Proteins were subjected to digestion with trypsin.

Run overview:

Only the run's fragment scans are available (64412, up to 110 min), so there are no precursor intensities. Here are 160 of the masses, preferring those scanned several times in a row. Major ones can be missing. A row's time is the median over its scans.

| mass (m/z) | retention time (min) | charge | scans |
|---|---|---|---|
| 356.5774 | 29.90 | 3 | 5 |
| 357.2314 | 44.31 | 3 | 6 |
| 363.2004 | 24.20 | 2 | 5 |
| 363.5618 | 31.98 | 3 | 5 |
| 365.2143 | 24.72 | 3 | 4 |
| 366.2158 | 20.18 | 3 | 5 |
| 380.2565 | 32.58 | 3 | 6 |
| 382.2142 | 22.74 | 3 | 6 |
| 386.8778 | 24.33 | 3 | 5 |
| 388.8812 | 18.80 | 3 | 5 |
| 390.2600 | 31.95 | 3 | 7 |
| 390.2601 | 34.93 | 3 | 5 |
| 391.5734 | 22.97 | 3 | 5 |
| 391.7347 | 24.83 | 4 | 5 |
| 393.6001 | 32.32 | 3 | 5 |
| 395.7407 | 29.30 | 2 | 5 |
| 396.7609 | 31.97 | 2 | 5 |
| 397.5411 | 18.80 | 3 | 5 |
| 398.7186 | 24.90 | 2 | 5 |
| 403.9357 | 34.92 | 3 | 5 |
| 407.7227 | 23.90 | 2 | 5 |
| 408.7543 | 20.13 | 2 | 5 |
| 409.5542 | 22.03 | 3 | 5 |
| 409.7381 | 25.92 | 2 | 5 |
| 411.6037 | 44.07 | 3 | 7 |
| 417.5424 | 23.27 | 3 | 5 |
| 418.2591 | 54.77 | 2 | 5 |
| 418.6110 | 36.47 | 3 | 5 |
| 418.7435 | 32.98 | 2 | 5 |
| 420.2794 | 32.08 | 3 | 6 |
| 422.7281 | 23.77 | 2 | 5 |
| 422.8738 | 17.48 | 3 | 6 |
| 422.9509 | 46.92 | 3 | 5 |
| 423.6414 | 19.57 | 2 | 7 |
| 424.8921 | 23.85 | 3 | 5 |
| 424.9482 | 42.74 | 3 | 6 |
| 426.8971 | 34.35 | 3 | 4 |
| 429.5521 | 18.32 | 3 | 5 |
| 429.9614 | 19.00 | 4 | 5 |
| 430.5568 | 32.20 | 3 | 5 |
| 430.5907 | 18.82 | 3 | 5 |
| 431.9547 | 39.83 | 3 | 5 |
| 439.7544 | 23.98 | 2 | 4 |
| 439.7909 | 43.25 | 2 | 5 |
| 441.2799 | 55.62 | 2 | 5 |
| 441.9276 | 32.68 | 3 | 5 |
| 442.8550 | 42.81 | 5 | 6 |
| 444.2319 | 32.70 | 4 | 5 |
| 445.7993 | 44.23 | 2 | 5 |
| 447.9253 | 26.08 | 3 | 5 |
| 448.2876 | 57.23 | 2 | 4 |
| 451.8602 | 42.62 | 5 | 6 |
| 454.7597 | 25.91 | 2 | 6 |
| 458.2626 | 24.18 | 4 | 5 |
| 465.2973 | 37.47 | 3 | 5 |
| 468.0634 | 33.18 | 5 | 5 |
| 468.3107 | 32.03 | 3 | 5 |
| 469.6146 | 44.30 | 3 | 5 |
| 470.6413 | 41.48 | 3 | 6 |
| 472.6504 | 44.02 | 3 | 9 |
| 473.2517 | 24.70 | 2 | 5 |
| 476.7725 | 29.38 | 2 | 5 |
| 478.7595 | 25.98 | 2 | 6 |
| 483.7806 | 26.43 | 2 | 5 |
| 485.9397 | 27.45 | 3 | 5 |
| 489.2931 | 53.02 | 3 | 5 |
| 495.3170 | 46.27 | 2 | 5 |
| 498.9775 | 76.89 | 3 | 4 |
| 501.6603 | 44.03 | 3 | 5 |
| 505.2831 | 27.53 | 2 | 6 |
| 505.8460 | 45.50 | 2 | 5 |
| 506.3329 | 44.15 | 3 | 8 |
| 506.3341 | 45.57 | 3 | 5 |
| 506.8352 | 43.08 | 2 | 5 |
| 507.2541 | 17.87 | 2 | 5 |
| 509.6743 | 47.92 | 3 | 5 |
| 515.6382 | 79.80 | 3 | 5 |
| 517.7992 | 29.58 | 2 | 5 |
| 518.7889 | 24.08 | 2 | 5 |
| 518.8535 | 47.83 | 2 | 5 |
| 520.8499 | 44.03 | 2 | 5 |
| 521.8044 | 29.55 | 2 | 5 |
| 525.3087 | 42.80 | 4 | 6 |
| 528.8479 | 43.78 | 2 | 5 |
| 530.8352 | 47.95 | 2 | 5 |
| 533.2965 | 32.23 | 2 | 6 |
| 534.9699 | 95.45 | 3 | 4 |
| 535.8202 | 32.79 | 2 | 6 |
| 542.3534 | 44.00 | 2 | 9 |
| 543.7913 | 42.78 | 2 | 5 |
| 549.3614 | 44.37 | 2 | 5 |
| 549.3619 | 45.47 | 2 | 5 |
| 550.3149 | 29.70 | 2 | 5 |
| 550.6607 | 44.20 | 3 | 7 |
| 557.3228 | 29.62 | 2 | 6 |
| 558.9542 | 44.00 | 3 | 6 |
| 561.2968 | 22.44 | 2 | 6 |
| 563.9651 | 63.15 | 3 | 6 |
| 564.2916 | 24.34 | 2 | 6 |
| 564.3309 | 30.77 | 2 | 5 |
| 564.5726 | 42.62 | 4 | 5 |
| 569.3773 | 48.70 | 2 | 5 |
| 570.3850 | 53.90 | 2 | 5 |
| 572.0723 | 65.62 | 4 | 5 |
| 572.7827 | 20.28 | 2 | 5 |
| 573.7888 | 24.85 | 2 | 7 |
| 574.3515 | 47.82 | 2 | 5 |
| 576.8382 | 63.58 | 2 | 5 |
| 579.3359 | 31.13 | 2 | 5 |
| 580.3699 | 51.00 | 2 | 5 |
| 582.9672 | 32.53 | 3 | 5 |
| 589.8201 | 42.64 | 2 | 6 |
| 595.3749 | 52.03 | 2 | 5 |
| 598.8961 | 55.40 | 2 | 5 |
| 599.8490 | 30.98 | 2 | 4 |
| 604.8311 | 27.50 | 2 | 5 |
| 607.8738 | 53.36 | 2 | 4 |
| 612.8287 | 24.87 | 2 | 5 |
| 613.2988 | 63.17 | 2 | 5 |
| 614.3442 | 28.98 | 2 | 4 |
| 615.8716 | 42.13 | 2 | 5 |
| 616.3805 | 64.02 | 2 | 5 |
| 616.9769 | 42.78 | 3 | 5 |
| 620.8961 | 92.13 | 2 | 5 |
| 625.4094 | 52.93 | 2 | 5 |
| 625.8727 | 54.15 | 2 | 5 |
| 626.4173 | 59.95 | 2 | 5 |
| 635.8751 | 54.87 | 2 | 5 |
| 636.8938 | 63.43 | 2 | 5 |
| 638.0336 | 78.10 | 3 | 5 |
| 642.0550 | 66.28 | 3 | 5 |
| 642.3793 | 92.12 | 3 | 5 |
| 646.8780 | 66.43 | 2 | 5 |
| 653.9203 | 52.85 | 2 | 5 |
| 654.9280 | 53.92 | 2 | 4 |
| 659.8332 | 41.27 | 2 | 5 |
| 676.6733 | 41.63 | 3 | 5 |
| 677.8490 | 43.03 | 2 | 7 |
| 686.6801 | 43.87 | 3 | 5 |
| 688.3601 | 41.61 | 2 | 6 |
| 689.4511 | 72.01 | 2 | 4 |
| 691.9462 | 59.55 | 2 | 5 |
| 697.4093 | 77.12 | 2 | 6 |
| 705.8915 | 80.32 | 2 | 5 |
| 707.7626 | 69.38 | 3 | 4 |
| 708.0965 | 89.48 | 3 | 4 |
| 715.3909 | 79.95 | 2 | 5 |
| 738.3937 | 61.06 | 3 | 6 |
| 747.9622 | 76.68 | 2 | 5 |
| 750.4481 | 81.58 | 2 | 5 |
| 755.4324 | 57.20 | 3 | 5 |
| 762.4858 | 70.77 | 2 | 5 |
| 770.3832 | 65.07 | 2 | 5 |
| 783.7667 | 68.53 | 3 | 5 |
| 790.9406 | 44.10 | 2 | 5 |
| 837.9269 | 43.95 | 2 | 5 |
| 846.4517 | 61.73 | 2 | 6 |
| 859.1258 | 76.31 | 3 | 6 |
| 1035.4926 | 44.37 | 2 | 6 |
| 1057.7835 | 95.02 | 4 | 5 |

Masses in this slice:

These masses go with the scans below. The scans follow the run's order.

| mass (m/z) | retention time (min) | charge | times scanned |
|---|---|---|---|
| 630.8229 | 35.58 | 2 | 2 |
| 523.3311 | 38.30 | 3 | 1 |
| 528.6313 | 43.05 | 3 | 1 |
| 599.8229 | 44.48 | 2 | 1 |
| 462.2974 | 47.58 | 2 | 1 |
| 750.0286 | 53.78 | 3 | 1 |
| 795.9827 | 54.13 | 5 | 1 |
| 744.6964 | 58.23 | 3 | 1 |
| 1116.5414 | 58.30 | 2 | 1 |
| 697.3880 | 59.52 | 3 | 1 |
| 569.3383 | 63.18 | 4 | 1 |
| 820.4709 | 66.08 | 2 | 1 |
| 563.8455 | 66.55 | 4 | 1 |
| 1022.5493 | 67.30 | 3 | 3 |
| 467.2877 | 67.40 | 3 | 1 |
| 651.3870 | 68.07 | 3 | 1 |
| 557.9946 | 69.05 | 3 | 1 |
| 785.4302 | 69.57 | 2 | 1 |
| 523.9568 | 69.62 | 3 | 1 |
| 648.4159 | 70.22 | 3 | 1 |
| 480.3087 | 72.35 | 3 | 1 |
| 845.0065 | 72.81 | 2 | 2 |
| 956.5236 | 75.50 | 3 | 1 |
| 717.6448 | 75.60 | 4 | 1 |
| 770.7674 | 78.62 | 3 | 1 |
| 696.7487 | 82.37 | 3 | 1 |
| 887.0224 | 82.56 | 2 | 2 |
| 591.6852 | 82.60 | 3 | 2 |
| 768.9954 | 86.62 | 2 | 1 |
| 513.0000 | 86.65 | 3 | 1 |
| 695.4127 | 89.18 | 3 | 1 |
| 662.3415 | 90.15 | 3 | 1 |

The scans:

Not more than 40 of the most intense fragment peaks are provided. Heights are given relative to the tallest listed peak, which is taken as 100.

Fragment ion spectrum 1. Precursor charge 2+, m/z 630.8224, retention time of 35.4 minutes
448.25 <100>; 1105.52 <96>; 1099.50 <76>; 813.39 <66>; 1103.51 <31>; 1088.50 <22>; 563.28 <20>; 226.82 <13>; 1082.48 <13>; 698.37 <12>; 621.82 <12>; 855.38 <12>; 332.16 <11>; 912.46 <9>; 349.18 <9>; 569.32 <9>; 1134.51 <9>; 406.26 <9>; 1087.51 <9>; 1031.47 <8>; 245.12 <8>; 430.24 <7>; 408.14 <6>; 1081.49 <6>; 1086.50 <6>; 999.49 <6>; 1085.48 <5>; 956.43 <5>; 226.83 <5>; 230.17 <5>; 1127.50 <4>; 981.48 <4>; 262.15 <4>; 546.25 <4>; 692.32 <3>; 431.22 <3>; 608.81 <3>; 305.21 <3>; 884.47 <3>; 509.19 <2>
Suggested sequence: [TMTpro]-TYEDVSSR - 99%
Fragment matches:
448.25: y4
813.39: b4
563.28: y5
698.37: b3
621.82: parent-H2O++
855.38: y7
332.16: y3-NH3
912.46: b5
349.18: y3
569.32: b2
406.26: b1
245.12: y2-NH3
430.24: y4-H2O
408.14: YED internal
999.49: b6
981.48: b6-H2O
262.15: y2
546.25: y5-NH3
692.32: y6
431.22: y4-NH3
305.21: cleaved tag
884.47: a5

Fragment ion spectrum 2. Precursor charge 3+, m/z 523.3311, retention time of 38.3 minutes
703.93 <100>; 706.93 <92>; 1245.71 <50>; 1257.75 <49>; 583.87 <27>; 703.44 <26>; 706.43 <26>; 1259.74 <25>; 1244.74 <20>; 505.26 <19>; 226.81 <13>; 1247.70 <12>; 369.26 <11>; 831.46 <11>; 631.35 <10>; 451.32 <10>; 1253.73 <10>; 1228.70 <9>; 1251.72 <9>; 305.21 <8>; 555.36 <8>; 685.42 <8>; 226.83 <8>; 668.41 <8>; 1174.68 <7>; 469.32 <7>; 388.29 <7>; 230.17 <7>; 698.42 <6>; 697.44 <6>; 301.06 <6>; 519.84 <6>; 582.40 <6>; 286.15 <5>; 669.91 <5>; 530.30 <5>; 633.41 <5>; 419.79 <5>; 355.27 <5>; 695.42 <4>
Suggested sequence: [TMTpro]-K[TMTpro]TVTAGVQR - 99%
Fragment matches:
583.87: b6++
369.26: b1++
831.46: y8
631.35: y6
305.21: cleaved tag
555.36: b5++
469.32: b3++
697.44: b8++
519.84: b4++
286.15: y2-NH3
530.30: y5
633.41: b7++
419.79: b2++

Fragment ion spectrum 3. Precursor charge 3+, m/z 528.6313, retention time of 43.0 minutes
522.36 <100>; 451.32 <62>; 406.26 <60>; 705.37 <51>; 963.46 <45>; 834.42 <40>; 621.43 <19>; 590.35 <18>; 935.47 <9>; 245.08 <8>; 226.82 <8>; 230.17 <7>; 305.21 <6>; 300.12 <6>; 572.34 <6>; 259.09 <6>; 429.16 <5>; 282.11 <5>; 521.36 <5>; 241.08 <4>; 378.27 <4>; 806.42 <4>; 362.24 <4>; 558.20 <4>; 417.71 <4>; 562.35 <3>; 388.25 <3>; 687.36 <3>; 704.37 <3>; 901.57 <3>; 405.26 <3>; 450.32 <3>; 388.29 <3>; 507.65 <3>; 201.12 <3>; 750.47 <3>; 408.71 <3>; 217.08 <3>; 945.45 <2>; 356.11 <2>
Suggested sequence: [TMTpro]-TPSDEEVAK[TMTpro] - 99%
Fragment matches:
522.36: y2
451.32: y1
406.26: b1
705.37: b4
963.46: b6
834.42: b5
621.43: y3
590.35: b3
935.47: a6
245.08: DE internal
305.21: cleaved tag
300.12: PSD internal
572.34: b3-H2O
259.09: EE internal
429.16: PSDE internal
282.11: PSD-H2O internal
241.08: EE-H2O internal
378.27: a1
806.42: a5
558.20: PSDEE internal
562.35: a3
687.36: b4-H2O
750.47: y4
217.08: DE-CO internal
945.45: b6-H2O

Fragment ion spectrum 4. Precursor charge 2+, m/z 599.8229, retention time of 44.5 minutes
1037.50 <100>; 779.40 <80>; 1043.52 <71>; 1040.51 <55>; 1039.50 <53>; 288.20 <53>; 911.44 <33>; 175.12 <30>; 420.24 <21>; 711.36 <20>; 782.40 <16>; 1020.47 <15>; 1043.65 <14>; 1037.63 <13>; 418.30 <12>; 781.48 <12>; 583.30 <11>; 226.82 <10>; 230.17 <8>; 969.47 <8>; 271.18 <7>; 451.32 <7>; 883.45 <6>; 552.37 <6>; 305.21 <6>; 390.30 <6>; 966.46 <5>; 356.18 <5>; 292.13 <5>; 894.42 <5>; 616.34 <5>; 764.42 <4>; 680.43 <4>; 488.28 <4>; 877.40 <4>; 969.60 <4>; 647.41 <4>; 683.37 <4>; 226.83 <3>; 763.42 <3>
Suggested sequence: [TMTpro]-DYQAELR - 99%
Fragment matches:
779.40: y6
288.20: y2
911.44: b5
175.12: y1
420.24: b1
711.36: b3
782.40: b4
583.30: b2
271.18: y2-NH3
883.45: a5
305.21: cleaved tag
894.42: b5-NH3
616.34: y5
488.28: y4
683.37: a3

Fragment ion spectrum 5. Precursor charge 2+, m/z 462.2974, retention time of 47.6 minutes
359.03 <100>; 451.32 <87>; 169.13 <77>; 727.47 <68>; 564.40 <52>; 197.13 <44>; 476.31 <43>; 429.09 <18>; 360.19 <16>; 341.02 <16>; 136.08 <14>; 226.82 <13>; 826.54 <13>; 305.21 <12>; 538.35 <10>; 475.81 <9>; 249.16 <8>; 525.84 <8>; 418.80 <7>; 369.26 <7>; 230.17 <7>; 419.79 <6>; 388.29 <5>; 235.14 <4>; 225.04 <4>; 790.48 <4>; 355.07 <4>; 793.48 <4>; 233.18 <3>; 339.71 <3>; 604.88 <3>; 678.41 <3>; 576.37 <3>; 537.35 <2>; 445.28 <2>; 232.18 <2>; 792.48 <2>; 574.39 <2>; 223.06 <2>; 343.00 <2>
Suggested sequence: none found

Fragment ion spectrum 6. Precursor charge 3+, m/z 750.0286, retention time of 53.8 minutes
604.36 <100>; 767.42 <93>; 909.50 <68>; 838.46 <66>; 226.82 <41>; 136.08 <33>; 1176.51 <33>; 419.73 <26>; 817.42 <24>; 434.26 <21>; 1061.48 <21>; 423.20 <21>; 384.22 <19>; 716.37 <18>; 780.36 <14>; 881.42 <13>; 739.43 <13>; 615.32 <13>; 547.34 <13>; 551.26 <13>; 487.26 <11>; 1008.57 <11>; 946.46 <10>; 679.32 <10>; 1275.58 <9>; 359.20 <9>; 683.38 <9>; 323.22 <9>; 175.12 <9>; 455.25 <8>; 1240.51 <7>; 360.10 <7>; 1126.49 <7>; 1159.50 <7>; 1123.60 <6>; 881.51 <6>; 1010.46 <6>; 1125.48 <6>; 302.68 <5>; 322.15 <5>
Suggested sequence: [TMTpro]-ELGYAAVDDETTQQTM[Oxidation]R - 99%
Fragment matches:
604.36: b3
767.42: b4
909.50: b6
838.46: b5
136.08: immonium Y
1176.51: y10-CH4SO
817.42: y7-CH4SO
434.26: b1
1061.48: y9-CH4SO
423.20: y3
716.37: y6-CH4SO
780.36: y6
881.42: y7
739.43: a4
615.32: y5-CH4SO
547.34: b2
551.26: y4
487.26: y4-CH4SO
1008.57: b7
946.46: y8-CH4SO
679.32: y5
1275.58: y11-CH4SO
359.20: y3-CH4SO
175.12: y1
1240.51: y10
360.10: DDE internal
1126.49: y9 isotope
1123.60: b8
881.51: a6
1010.46: y8
1125.48: y9
322.15: y2

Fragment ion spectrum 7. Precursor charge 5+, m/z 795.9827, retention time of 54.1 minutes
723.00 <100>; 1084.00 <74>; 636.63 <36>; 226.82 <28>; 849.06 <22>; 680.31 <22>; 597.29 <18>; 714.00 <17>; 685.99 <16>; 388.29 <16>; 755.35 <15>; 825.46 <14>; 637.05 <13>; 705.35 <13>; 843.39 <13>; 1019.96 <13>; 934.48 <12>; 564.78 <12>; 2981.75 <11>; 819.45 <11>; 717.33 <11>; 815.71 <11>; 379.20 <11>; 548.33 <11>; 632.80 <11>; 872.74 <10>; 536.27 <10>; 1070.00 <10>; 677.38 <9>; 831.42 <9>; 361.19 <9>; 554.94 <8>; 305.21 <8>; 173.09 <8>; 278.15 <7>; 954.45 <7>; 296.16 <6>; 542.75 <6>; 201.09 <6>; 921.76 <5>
Suggested sequence: [TMTpro]-SAAAVDDHGPTTPHMDMQPPTTAEASTEDK[TMTpro]TAS - 90%
Fragment matches:
723.00: b18+++
1084.00: b18++
636.63: b16+++
680.31: b17+++
597.29: PPTTAE internal
755.35: b19+++
825.46: y5
705.35: b12-H2O++
1019.96: b17++
934.48: b7
564.78: b9++
819.45: b6
548.33: DK[TMTpro] internal
536.27: b8++
677.38: EDK[TMTpro] internal
831.42: b14++
305.21: cleaved tag
173.09: TA internal
278.15: PPT-H2O internal
954.45: b16++
296.16: PPT internal
201.09: AE internal
921.76: b24+++

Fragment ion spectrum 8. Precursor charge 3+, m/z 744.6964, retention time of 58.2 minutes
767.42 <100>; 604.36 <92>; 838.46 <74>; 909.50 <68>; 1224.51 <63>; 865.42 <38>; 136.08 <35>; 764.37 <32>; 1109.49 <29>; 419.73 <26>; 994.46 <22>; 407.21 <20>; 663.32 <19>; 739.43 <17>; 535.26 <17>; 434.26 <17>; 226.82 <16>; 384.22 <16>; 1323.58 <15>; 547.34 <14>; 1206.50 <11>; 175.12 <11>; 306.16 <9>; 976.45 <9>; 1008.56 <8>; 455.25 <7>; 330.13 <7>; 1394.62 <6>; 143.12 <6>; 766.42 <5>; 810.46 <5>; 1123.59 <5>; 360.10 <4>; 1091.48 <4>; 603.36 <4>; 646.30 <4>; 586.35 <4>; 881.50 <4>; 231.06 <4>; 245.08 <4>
Against scan 6, this peptide measures about 16.00 Da lighter. Shared peaks include scan 6's b2, b3, b4, b5, b6, b7, b8 and y1. Shifted by that mass: scan 6's y2 to 306.16, y3 to 407.21, y4 to 535.26, y5 to 663.32, y6 to 764.37.
Suggested sequence: [TMTpro]-ELGYAAVDDETTQQTMR - 99%
Fragment matches:
767.42: b4
604.36: b3
838.46: b5
909.50: b6
1224.51: y10
865.42: y7
136.08: immonium Y
764.37: y6
1109.49: y9
994.46: y8
407.21: y3
663.32: y5
739.43: a4
535.26: y4
434.26: b1
1323.58: y11
547.34: b2
1206.50: y10-H2O
175.12: y1
306.16: y2
976.45: y8-H2O
1008.56: b7
330.13: VDD internal
1394.62: y12
810.46: a5
1123.59: b8
360.10: DDE internal
1091.48: y9-H2O
646.30: y5-NH3
586.35: b3-H2O
881.50: a6
231.06: DD internal
245.08: DE internal

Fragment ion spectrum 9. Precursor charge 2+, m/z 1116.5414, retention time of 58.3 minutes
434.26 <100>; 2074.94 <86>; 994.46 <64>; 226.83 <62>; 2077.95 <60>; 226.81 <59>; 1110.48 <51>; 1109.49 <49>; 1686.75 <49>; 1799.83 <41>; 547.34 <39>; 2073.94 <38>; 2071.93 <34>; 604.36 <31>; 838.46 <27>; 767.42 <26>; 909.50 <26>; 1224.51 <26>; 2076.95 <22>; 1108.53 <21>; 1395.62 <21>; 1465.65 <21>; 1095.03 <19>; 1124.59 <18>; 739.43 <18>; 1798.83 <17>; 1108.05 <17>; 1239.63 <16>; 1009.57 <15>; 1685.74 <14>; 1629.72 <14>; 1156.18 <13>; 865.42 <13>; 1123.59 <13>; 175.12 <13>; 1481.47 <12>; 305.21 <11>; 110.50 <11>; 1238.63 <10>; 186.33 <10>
Same neutral mass as scan 8, at another charge and at about the same time. Shared peaks include scan 8's b5, b6, b8, y1, y7, y8, y9 and y10.
Suggested sequence: [TMTpro]-ELGYAAVDDETTQQTMR - 99%
Fragment matches:
434.26: b1
994.46: y8
1109.49: y9
547.34: b2
604.36: b3
838.46: b5
767.42: b4
909.50: b6
1224.51: y10
1465.65: y13
739.43: a4
1798.83: y16
1685.74: y15
865.42: y7
1123.59: b8
175.12: y1
305.21: cleaved tag
1238.63: b9

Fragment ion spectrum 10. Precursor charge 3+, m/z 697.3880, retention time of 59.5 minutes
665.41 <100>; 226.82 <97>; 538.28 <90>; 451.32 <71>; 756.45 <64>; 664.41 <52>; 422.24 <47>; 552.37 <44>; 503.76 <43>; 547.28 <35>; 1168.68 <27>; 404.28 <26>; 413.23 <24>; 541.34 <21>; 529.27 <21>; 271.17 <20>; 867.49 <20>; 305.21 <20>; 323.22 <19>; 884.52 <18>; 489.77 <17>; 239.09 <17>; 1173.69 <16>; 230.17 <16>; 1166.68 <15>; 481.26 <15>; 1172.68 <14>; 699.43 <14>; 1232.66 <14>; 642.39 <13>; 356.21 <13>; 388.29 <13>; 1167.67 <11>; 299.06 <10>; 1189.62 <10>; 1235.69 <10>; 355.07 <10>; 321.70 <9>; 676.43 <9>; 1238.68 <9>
Suggested sequence: [TMTpro]-VHTSNYSIQGFTK[TMTpro] - 99%
Fragment matches:
538.28: b7-H2O++
451.32: y1
756.45: y4
422.24: b5++
552.37: y2
503.76: b6++
547.28: b7++
404.28: b1
413.23: b5-H2O++
541.34: b2
271.17: b2++
867.49: y5-NH3
305.21: cleaved tag
884.52: y5
699.43: y3
642.39: b3
356.21: b4-H2O++
1189.62: b8-NH3
321.70: b3++

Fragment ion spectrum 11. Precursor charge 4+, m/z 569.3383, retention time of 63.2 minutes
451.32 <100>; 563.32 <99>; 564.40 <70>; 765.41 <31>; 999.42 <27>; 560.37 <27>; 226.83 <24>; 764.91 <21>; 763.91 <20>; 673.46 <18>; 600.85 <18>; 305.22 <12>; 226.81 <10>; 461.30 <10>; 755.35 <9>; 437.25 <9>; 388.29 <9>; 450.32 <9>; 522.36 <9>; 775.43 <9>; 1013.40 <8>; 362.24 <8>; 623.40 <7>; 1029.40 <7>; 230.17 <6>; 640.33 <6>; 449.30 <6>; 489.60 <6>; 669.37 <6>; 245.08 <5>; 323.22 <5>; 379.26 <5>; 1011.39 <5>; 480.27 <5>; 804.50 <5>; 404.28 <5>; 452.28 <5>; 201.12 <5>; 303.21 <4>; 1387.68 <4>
Suggested sequence: [TMTpro]-VGVIMQDK[TMTpro]GDTAK[TMTpro] - 99%
Fragment matches:
451.32: y1
560.37: b3
673.46: b4
305.22: cleaved tag
461.30: b2
522.36: y2
623.40: y3
804.50: b5
404.28: b1

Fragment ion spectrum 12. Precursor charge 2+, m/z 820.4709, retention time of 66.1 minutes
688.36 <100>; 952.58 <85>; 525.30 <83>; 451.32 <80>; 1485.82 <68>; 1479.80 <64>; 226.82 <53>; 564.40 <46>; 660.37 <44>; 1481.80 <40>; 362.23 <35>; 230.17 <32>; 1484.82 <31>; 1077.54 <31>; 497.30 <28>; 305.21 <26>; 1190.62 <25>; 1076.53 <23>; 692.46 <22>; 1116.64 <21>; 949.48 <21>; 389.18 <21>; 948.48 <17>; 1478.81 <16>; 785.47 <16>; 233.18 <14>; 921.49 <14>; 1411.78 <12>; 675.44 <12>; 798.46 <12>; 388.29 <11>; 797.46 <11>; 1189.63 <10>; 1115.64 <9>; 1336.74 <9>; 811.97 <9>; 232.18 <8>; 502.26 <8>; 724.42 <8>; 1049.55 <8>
Suggested sequence: [TMTpro]-GYYPYQLK[TMTpro] - 99%
Fragment matches:
688.36: b3
952.58: y5
525.30: b2
451.32: y1
564.40: y2
660.37: a3
362.23: b1
1077.54: b6 isotope
497.30: a2
305.21: cleaved tag
1076.53: b6
692.46: y3
389.18: PYQ internal
948.48: b5
675.44: y3-NH3
1189.63: b7
1115.64: y6
502.26: PYQL internal

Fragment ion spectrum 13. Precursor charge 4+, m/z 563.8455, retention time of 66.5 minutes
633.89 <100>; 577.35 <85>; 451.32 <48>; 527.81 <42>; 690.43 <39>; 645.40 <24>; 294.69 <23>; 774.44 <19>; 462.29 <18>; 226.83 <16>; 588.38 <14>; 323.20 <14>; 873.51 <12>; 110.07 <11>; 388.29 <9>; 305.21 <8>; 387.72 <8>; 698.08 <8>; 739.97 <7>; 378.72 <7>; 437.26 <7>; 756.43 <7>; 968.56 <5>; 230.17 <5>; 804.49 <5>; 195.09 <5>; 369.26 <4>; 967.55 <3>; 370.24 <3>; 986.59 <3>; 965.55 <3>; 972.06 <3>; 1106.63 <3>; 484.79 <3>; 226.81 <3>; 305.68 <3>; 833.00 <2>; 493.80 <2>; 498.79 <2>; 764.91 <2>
Suggested sequence: [TMTpro]-K[TMTpro]GEMVLIVEGHK[TMTpro] - 99%
Fragment matches:
633.89: b6++
577.35: b5++
451.32: y1
527.81: b4++
690.43: b7++
645.40: y3
294.69: y2++
774.44: y4
462.29: b3++
588.38: y2
323.20: y3++
873.51: y5
110.07: immonium H
305.21: cleaved tag
387.72: y4++
739.97: b8++
378.72: y4-H2O++
437.26: y5++
756.43: y4-H2O
804.49: b9++
195.09: GH internal
369.26: b1++
986.59: y6
833.00: b10++
493.80: y6++

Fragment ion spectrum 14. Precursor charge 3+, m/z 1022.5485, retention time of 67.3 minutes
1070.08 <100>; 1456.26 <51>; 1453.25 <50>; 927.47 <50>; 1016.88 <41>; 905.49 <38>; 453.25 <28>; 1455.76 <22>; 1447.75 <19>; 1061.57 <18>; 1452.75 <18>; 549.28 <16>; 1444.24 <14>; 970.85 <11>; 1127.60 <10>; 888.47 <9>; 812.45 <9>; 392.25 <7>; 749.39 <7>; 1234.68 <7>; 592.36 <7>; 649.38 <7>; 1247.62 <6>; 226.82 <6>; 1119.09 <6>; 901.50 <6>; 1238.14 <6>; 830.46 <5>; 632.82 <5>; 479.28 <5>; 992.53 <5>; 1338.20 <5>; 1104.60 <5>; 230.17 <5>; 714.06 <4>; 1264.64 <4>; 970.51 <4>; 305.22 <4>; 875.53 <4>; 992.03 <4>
Suggested sequence: [TMTpro]-SSLGYN[Deamidated]GGSLQK[TMTpro]PFDSIRPNYR - 90%
Fragment matches:
1070.08: y16++
927.47: b6
1016.88: parent-NH3+++
905.49: y7
453.25: y7++
1061.57: y16-NH3++
549.28: y4
1127.60: y17++
888.47: y7-NH3
812.45: b5
392.25: b1
592.36: b3
649.38: b4
1247.62: y10-NH3
1119.09: y17-NH3++
901.50: b12++
632.82: y10++
479.28: b2
1264.64: y10
305.22: cleaved tag

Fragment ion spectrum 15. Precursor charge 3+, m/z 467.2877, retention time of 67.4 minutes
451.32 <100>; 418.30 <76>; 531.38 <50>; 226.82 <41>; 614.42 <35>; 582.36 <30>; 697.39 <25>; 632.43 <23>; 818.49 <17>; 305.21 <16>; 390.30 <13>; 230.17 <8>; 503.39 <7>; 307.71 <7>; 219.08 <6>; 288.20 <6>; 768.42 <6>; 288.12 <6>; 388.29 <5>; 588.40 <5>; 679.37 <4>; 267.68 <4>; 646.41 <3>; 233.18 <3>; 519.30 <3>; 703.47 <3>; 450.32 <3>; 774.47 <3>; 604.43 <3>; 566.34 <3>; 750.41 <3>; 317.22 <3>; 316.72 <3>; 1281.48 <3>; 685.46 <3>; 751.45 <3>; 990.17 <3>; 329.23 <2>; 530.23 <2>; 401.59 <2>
Suggested sequence: [TMTpro]-LITADMK[TMTpro] - 99%
Fragment matches:
451.32: y1
418.30: b1
531.38: b2
614.42: b3-H2O
582.36: y2
697.39: y3
632.43: b3
818.49: b5
305.21: cleaved tag
390.30: a1
503.39: a2
768.42: y4
288.12: TAD internal
679.37: y3-H2O
703.47: b4
604.43: a3
750.41: y4-H2O
685.46: b4-H2O

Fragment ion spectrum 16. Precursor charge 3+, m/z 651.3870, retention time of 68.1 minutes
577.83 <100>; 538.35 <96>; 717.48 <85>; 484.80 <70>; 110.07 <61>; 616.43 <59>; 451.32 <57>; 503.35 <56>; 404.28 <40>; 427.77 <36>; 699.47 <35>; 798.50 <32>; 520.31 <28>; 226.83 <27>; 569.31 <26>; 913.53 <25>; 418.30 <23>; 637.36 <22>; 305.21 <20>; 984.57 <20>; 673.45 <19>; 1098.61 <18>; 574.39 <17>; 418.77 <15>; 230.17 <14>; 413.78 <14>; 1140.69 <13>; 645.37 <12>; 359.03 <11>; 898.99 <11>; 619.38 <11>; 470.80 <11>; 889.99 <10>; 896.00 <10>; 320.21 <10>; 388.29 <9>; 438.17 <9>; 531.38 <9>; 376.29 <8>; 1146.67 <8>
Suggested sequence: [TMTpro]-VVITHNADFLSK[TMTpro] - 99%
Fragment matches:
577.83: b8++
538.35: y2
717.48: b4
484.80: b6++
110.07: immonium H
616.43: b3
451.32: y1
503.35: b2
404.28: b1
427.77: b5++
699.47: b4-H2O
798.50: y4
520.31: b7++
569.31: b8-NH3++
913.53: y5
305.21: cleaved tag
984.57: y6
1098.61: y7
418.77: b5-H2O++
438.17: HNAD internal
376.29: a1

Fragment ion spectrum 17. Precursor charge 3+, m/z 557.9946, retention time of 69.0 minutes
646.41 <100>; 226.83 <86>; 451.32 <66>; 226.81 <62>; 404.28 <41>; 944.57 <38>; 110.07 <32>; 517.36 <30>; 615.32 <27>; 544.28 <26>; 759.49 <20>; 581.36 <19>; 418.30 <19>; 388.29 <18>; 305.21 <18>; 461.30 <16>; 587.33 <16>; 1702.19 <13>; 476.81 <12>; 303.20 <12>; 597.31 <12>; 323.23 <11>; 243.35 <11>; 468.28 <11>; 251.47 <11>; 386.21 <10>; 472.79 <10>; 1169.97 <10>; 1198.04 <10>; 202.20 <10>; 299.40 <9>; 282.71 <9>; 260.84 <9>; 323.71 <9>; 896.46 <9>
Suggested sequence: [TMTpro]-VIELQGIAGTS[Dehydrated]AAR - 70%; [TMTpro]-VIELQGIAGT[Dehydrated]SAAR - 15%; none of these - 15%
Fragment matches under the best match:
646.41: b3
404.28: b1
944.57: b6
517.36: b2
615.32: y7
544.28: y6
759.49: b4
305.21: cleaved tag
597.31: y7-H2O
386.21: y4
896.46: y10-NH3

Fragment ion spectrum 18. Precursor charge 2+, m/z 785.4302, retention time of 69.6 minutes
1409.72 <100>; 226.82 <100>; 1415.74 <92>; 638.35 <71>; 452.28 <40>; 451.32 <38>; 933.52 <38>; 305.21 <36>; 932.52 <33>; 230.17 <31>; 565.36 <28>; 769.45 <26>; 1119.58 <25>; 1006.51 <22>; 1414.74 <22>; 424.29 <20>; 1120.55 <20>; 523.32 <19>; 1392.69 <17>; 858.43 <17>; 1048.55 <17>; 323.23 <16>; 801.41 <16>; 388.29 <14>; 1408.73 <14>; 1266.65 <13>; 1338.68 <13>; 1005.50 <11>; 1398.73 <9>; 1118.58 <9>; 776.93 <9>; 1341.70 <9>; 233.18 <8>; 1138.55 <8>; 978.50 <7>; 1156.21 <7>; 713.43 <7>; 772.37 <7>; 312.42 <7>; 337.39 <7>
Suggested sequence: [TMTpro]-FADYGFNK[TMTpro] - 99%
Fragment matches:
638.35: b3
452.28: b1
451.32: y1
933.52: y5 isotope
305.21: cleaved tag
932.52: y5
565.36: y2
769.45: y4
424.29: a1
523.32: b2
858.43: b5
801.41: b4
1005.50: b6
1118.58: y7

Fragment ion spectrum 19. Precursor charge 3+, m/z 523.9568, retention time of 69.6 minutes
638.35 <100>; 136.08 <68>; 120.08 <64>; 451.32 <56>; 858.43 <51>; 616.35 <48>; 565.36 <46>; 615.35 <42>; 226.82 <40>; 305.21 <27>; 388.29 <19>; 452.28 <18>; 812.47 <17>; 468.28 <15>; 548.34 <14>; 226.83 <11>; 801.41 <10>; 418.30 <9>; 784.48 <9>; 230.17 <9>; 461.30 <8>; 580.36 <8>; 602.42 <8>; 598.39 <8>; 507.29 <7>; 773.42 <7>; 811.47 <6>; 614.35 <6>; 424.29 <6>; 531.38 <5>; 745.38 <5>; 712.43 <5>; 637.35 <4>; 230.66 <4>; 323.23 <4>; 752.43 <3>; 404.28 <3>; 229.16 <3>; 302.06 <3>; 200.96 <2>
Same neutral mass as scan 18, at another charge and at about the same time. Recurring here: scan 18's b1, b3, b4, b5, y1 and y2.
Suggested sequence: [TMTpro]-FADYGFNK[TMTpro] - 99%
Fragment matches:
638.35: b3
136.08: immonium Y
120.08: immonium F
451.32: y1
858.43: b5
565.36: y2
305.21: cleaved tag
452.28: b1
548.34: y2-NH3
801.41: b4
773.42: a4
424.29: a1
712.43: y3
752.43: y4-NH3

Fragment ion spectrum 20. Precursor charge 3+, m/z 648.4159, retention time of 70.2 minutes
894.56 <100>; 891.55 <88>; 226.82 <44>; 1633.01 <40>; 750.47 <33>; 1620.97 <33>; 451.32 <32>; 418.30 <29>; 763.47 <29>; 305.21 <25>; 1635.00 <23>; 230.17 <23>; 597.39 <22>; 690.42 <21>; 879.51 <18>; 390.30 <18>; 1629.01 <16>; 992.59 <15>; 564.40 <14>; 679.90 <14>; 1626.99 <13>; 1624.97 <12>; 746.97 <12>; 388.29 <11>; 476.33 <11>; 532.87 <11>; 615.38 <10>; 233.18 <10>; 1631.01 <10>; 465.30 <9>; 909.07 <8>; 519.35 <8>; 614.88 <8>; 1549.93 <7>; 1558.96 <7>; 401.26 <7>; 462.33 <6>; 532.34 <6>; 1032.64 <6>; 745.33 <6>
Suggested sequence: [TMTpro]-ITK[TMTpro]LEGELK[TMTpro] - 99%
Fragment matches:
750.47: y4
451.32: y1
418.30: b1
763.47: y8++
305.21: cleaved tag
597.39: b5++
690.42: b7++
879.51: y5
390.30: a1
992.59: y6
564.40: y2
746.97: b8++
476.33: b3++
532.87: b4++
519.35: b2

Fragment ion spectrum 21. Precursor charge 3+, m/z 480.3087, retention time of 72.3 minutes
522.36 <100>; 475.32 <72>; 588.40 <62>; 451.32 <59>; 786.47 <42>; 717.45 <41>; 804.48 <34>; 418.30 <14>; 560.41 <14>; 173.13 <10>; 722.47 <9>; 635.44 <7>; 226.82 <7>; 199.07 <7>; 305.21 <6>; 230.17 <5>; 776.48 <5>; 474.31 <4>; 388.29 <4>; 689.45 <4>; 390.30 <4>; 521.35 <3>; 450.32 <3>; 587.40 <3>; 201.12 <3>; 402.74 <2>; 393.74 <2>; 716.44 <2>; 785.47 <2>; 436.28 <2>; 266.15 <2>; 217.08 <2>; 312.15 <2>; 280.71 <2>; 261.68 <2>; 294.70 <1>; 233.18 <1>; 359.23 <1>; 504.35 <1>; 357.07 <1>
Suggested sequence: [TMTpro]-LGIESLAK[TMTpro] - 99%
Fragment matches:
522.36: y2
475.32: b2
588.40: b3
451.32: y1
786.47: b5-H2O
717.45: b4
804.48: b5
418.30: b1
560.41: a3
173.13: SL-CO internal
722.47: y4
635.44: y3
199.07: ES-H2O internal
305.21: cleaved tag
776.48: a5
689.45: a4
390.30: a1
201.12: SL internal
217.08: ES internal
261.68: y2++
504.35: y2-H2O

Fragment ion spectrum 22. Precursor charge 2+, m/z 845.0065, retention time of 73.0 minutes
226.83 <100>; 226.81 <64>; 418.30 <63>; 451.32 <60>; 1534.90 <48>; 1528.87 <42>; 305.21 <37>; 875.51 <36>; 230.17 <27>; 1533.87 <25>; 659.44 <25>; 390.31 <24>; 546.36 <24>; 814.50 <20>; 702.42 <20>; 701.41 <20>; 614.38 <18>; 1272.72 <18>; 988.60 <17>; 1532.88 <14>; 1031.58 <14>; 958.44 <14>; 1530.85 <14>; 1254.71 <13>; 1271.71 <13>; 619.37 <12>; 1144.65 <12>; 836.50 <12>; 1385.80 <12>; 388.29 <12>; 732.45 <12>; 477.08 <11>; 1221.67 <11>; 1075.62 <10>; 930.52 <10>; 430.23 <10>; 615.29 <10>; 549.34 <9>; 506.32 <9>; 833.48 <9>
Suggested sequence: [TMTpro]-IQITDISYK[TMTpro] - 99%
Fragment matches:
418.30: b1
451.32: y1
305.21: cleaved tag
875.51: b5
659.44: b3
390.31: a1
546.36: b2
814.50: y4
701.41: y3
614.38: y2
1272.72: y8 isotope
988.60: b6
1271.71: y8
836.50: parent-NH3++
1221.67: b8-NH3
1075.62: b7

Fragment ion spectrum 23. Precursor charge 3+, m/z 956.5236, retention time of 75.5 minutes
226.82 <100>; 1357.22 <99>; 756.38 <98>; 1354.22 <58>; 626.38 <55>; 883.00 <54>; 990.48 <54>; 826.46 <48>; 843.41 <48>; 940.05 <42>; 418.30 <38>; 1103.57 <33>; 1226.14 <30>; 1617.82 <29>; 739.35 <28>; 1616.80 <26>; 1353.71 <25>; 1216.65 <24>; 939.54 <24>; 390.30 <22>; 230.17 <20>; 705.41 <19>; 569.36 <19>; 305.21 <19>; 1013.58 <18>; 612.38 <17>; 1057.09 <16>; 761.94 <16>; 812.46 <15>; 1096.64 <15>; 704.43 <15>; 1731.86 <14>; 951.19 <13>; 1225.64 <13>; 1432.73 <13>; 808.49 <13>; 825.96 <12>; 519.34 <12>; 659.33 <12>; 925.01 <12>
Suggested sequence: [TMTpro]-LTGEK[TMTpro]NPSSELLFSPPMQQR - 99%
Fragment matches:
756.38: y6
626.38: b6++
883.00: b11++
990.48: y8
826.46: b10++
843.41: y7
940.05: b12++ isotope
418.30: b1
1103.57: y9
1226.14: y19++ isotope
1617.82: y14 isotope
739.35: y6-NH3
1616.80: y14
1216.65: y10
939.54: b12++
390.30: a1
705.41: b4
569.36: b5++
305.21: cleaved tag
761.94: b9++
1225.64: y19++
1432.73: y12
519.34: b2
659.33: y5

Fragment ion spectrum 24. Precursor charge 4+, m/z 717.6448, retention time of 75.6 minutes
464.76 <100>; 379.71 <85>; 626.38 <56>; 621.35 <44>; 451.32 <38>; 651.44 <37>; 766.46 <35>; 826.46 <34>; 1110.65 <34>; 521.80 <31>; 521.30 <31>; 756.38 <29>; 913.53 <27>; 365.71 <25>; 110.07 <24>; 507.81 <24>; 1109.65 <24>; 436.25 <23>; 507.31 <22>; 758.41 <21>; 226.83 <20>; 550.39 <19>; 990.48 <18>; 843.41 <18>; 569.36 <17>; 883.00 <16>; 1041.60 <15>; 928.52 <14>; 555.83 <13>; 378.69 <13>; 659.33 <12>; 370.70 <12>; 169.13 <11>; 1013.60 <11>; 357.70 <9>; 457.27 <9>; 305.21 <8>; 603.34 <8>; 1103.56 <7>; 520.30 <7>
Same neutral mass as scan 23, in a different charge state and at about the same time. Shared peaks include that scan's b6++, b10++, b11++, y5, y6, y7, y8 and y9.
Suggested sequence: [TMTpro]-LTGEK[TMTpro]NPSSELLFSPPMQQR - 90%
Fragment matches:
626.38: b6++
826.46: b10++
756.38: y6
990.48: y8
843.41: y7
569.36: b5++
883.00: b11++
378.69: y6++
659.33: y5
305.21: cleaved tag
1103.56: y9

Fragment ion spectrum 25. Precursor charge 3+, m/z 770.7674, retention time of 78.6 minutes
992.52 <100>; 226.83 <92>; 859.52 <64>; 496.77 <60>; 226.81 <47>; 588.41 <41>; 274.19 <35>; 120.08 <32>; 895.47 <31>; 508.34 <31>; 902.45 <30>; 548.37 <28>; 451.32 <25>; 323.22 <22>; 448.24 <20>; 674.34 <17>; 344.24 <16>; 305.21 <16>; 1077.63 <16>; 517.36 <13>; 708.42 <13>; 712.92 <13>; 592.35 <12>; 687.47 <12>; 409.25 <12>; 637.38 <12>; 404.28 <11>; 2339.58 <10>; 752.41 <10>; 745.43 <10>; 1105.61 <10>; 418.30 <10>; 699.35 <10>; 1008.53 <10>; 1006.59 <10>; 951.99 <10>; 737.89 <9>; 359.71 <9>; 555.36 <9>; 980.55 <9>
Suggested sequence: [TMTpro]-VIAVGDFAQLPPVTHTGQR - 99%
Fragment matches:
992.52: y9
859.52: b6
496.77: y9++
588.41: b3
120.08: immonium F
895.47: y8
448.24: y8++
305.21: cleaved tag
1077.63: b8
517.36: b2
687.47: b4
404.28: b1
1105.61: y10
699.35: y6
1006.59: b7

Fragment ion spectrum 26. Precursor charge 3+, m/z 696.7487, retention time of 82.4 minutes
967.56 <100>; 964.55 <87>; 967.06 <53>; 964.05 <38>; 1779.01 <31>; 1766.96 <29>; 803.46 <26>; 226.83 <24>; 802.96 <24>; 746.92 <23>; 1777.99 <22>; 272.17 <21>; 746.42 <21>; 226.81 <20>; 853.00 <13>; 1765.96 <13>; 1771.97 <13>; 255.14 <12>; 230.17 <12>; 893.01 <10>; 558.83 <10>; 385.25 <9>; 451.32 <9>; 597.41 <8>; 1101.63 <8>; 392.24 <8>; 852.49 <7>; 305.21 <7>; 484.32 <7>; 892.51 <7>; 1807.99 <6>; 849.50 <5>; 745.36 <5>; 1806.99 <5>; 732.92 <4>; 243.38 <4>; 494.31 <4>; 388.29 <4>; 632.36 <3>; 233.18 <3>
Suggested sequence: [TMTpro]-SYK[TMTpro]EFEVLVIPR - 99%
Fragment matches:
803.46: b8++ isotope
802.96: b8++
746.92: b7++ isotope
272.17: y2
746.42: b7++
853.00: b9++ isotope
255.14: y2-NH3
558.83: b4++
385.25: y3
597.41: y5
1101.63: y9
392.24: b1
852.49: b9++
305.21: cleaved tag
484.32: y4
494.31: b3++
632.36: b5++

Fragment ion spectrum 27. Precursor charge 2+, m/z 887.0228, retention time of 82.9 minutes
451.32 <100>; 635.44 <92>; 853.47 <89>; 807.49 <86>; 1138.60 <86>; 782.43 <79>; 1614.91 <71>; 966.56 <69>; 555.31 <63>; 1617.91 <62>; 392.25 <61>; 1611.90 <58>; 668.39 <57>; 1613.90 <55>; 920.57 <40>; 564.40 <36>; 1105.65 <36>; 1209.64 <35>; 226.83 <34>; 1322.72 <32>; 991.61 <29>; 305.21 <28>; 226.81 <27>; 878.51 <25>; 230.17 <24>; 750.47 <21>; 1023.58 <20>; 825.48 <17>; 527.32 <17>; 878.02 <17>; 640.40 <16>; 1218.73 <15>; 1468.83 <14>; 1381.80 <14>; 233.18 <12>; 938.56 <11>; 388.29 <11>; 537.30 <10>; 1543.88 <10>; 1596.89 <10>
Suggested sequence: [TMTpro]-SYLNALGDALK[TMTpro] - 99%
Fragment matches:
451.32: y1
635.44: y3
853.47: b5
807.49: y5
1138.60: b8
782.43: b4
966.56: b6
555.31: b2
392.25: b1
668.39: b3
920.57: y6
564.40: y2
1105.65: y8
1209.64: b9
1322.72: b10
991.61: y7
305.21: cleaved tag
878.51: parent-NH3++
750.47: y4
1023.58: b7
825.48: a5
527.32: a2
878.02: parent-H2O++
640.40: a3
1218.73: y9
1381.80: y10
938.56: a6
537.30: b2-H2O

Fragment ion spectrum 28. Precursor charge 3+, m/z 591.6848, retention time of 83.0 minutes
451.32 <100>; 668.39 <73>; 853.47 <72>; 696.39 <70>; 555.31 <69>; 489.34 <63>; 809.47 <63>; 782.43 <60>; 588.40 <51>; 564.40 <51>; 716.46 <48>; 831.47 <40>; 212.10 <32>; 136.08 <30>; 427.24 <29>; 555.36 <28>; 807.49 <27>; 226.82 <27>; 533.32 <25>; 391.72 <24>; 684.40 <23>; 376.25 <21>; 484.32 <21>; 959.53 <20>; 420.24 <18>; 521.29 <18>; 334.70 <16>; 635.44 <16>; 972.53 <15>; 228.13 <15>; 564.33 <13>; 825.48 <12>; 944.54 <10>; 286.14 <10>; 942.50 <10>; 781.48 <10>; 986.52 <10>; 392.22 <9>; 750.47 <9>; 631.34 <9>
Same neutral mass as scan 27, at another charge and at about the same time. Recurring here: that scan's b3, b4, b5, y1, y2, y3, y4 and y5.
Suggested sequence: [TMTpro]-SYLNALGDALK[TMTpro] - 99%
Fragment matches:
451.32: y1
668.39: b3
853.47: b5
555.31: b2
782.43: b4
564.40: y2
136.08: immonium Y
807.49: y5
635.44: y3
228.13: LN internal
825.48: a5
286.14: LGD internal
750.47: y4

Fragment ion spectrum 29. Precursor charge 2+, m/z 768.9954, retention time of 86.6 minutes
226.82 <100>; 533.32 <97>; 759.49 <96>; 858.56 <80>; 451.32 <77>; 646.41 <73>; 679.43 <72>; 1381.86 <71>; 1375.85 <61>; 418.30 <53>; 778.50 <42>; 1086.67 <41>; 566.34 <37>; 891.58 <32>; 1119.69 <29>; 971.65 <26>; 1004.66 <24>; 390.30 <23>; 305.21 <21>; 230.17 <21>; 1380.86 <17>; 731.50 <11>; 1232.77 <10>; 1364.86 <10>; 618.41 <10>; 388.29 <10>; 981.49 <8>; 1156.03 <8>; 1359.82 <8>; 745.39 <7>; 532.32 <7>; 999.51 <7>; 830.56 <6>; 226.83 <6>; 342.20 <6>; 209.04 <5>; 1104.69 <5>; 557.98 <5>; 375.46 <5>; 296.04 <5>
Suggested sequence: [TMTpro]-IDILVLDK[TMTpro] - 99%
Fragment matches:
533.32: b2
759.49: b4
858.56: b5
451.32: y1
646.41: b3
679.43: y3
418.30: b1
778.50: y4
1086.67: b7
566.34: y2
891.58: y5
1119.69: y7
971.65: b6
1004.66: y6
390.30: a1
305.21: cleaved tag
731.50: a4
618.41: a3
830.56: a5
342.20: DIL internal

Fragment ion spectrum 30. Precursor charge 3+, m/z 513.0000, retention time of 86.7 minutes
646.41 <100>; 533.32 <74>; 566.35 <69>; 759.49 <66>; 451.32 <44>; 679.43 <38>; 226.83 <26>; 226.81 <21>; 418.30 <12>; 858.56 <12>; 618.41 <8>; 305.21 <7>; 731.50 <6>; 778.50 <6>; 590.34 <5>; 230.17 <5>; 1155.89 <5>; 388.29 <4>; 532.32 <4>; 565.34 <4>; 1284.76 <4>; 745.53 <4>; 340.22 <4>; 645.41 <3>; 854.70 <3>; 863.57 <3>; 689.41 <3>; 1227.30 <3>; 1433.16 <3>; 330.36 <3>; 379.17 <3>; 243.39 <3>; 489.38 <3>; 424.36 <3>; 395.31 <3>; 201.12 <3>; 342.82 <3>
Same neutral mass as scan 29, at another charge and at about the same time. The peaks in common include scan 29's b2, b3, b4, b5, y1, y2, y3 and y4.
Suggested sequence: [TMTpro]-IDILVLDK[TMTpro] - 99%
Fragment matches:
646.41: b3
533.32: b2
566.35: y2
759.49: b4
451.32: y1
679.43: y3
418.30: b1
858.56: b5
618.41: a3
305.21: cleaved tag
778.50: y4
340.22: y3++

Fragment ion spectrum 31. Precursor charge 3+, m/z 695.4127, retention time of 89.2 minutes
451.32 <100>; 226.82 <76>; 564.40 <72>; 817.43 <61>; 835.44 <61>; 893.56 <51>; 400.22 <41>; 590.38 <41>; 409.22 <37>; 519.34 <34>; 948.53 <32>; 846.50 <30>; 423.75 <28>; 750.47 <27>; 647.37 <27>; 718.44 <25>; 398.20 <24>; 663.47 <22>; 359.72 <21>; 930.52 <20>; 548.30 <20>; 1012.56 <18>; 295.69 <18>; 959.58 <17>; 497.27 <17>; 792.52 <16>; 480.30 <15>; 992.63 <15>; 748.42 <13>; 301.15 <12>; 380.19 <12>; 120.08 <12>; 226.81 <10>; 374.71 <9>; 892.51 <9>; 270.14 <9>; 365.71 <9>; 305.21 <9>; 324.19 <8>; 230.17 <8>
Suggested sequence: [TMTpro]-TLAQQLIDFGEIK[TMTpro] - 99%
Fragment matches:
451.32: y1
564.40: y2
590.38: b3
519.34: b2
846.50: b5
750.47: y4
718.44: b4
1012.56: y6
959.58: b6
120.08: immonium F
305.21: cleaved tag

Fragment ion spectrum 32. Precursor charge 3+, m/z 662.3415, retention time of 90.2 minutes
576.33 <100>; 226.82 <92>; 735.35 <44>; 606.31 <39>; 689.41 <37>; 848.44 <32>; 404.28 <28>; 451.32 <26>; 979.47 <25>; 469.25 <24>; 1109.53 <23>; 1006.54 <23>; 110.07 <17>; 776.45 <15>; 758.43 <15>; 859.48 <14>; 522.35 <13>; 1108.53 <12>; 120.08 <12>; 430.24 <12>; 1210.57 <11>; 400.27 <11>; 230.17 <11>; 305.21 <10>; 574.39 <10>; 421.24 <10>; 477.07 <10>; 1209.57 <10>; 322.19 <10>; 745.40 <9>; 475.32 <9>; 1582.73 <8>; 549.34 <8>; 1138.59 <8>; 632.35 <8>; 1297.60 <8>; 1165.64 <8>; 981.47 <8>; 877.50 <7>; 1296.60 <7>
Suggested sequence: [TMTpro]-VGDLSTEMIEHFFR - 99%
Fragment matches:
576.33: b3
735.35: y5
606.31: y4
689.41: b4
848.44: y6
404.28: b1
979.47: y7
469.25: y3
1006.54: b7
110.07: immonium H
776.45: b5
758.43: b5-H2O
859.48: b6-H2O
1108.53: y8
120.08: immonium F
1210.57: y9 isotope
305.21: cleaved tag
1209.57: y9
322.19: y2
1297.60: y10 isotope
877.50: b6
1296.60: y10

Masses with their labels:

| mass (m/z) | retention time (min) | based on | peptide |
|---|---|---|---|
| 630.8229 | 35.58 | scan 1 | [TMTpro]-TYEDVSSR |
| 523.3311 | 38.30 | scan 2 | [TMTpro]-K[TMTpro]TVTAGVQR |
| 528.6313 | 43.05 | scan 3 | [TMTpro]-TPSDEEVAK[TMTpro] |
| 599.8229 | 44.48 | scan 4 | [TMTpro]-DYQAELR |
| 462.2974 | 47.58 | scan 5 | unknown |
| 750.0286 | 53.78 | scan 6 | [TMTpro]-ELGYAAVDDETTQQTM[Oxidation]R |
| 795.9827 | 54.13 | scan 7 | [TMTpro]-SAAAVDDHGPTTPHMDMQPPTTAEASTEDK[TMTpro]TAS |
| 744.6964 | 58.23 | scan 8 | [TMTpro]-ELGYAAVDDETTQQTMR |
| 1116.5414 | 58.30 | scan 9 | [TMTpro]-ELGYAAVDDETTQQTMR |
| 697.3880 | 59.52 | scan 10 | [TMTpro]-VHTSNYSIQGFTK[TMTpro] |
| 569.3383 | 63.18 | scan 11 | [TMTpro]-VGVIMQDK[TMTpro]GDTAK[TMTpro] |
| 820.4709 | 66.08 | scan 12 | [TMTpro]-GYYPYQLK[TMTpro] |
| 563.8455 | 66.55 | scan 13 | [TMTpro]-K[TMTpro]GEMVLIVEGHK[TMTpro] |
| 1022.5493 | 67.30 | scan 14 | [TMTpro]-SSLGYN[Deamidated]GGSLQK[TMTpro]PFDSIRPNYR |
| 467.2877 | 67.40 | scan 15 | [TMTpro]-LITADMK[TMTpro] |
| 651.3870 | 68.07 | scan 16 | [TMTpro]-VVITHNADFLSK[TMTpro] |
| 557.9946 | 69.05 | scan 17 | [TMTpro]-VIELQGIAGTS[Dehydrated]AAR (site uncertain) |
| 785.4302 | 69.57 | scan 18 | [TMTpro]-FADYGFNK[TMTpro] |
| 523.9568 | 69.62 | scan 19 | [TMTpro]-FADYGFNK[TMTpro] |
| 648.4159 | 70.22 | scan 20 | [TMTpro]-ITK[TMTpro]LEGELK[TMTpro] |
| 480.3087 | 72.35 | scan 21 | [TMTpro]-LGIESLAK[TMTpro] |
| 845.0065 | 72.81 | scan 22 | [TMTpro]-IQITDISYK[TMTpro] |
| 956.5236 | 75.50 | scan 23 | [TMTpro]-LTGEK[TMTpro]NPSSELLFSPPMQQR |
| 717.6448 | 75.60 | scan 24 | [TMTpro]-LTGEK[TMTpro]NPSSELLFSPPMQQR |
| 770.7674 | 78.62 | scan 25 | [TMTpro]-VIAVGDFAQLPPVTHTGQR |
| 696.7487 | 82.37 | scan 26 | [TMTpro]-SYK[TMTpro]EFEVLVIPR |
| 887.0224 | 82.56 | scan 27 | [TMTpro]-SYLNALGDALK[TMTpro] |
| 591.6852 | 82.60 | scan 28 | [TMTpro]-SYLNALGDALK[TMTpro] |
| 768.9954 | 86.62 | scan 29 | [TMTpro]-IDILVLDK[TMTpro] |
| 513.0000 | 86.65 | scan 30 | [TMTpro]-IDILVLDK[TMTpro] |
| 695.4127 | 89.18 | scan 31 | [TMTpro]-TLAQQLIDFGEIK[TMTpro] |
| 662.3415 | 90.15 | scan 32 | [TMTpro]-VGDLSTEMIEHFFR |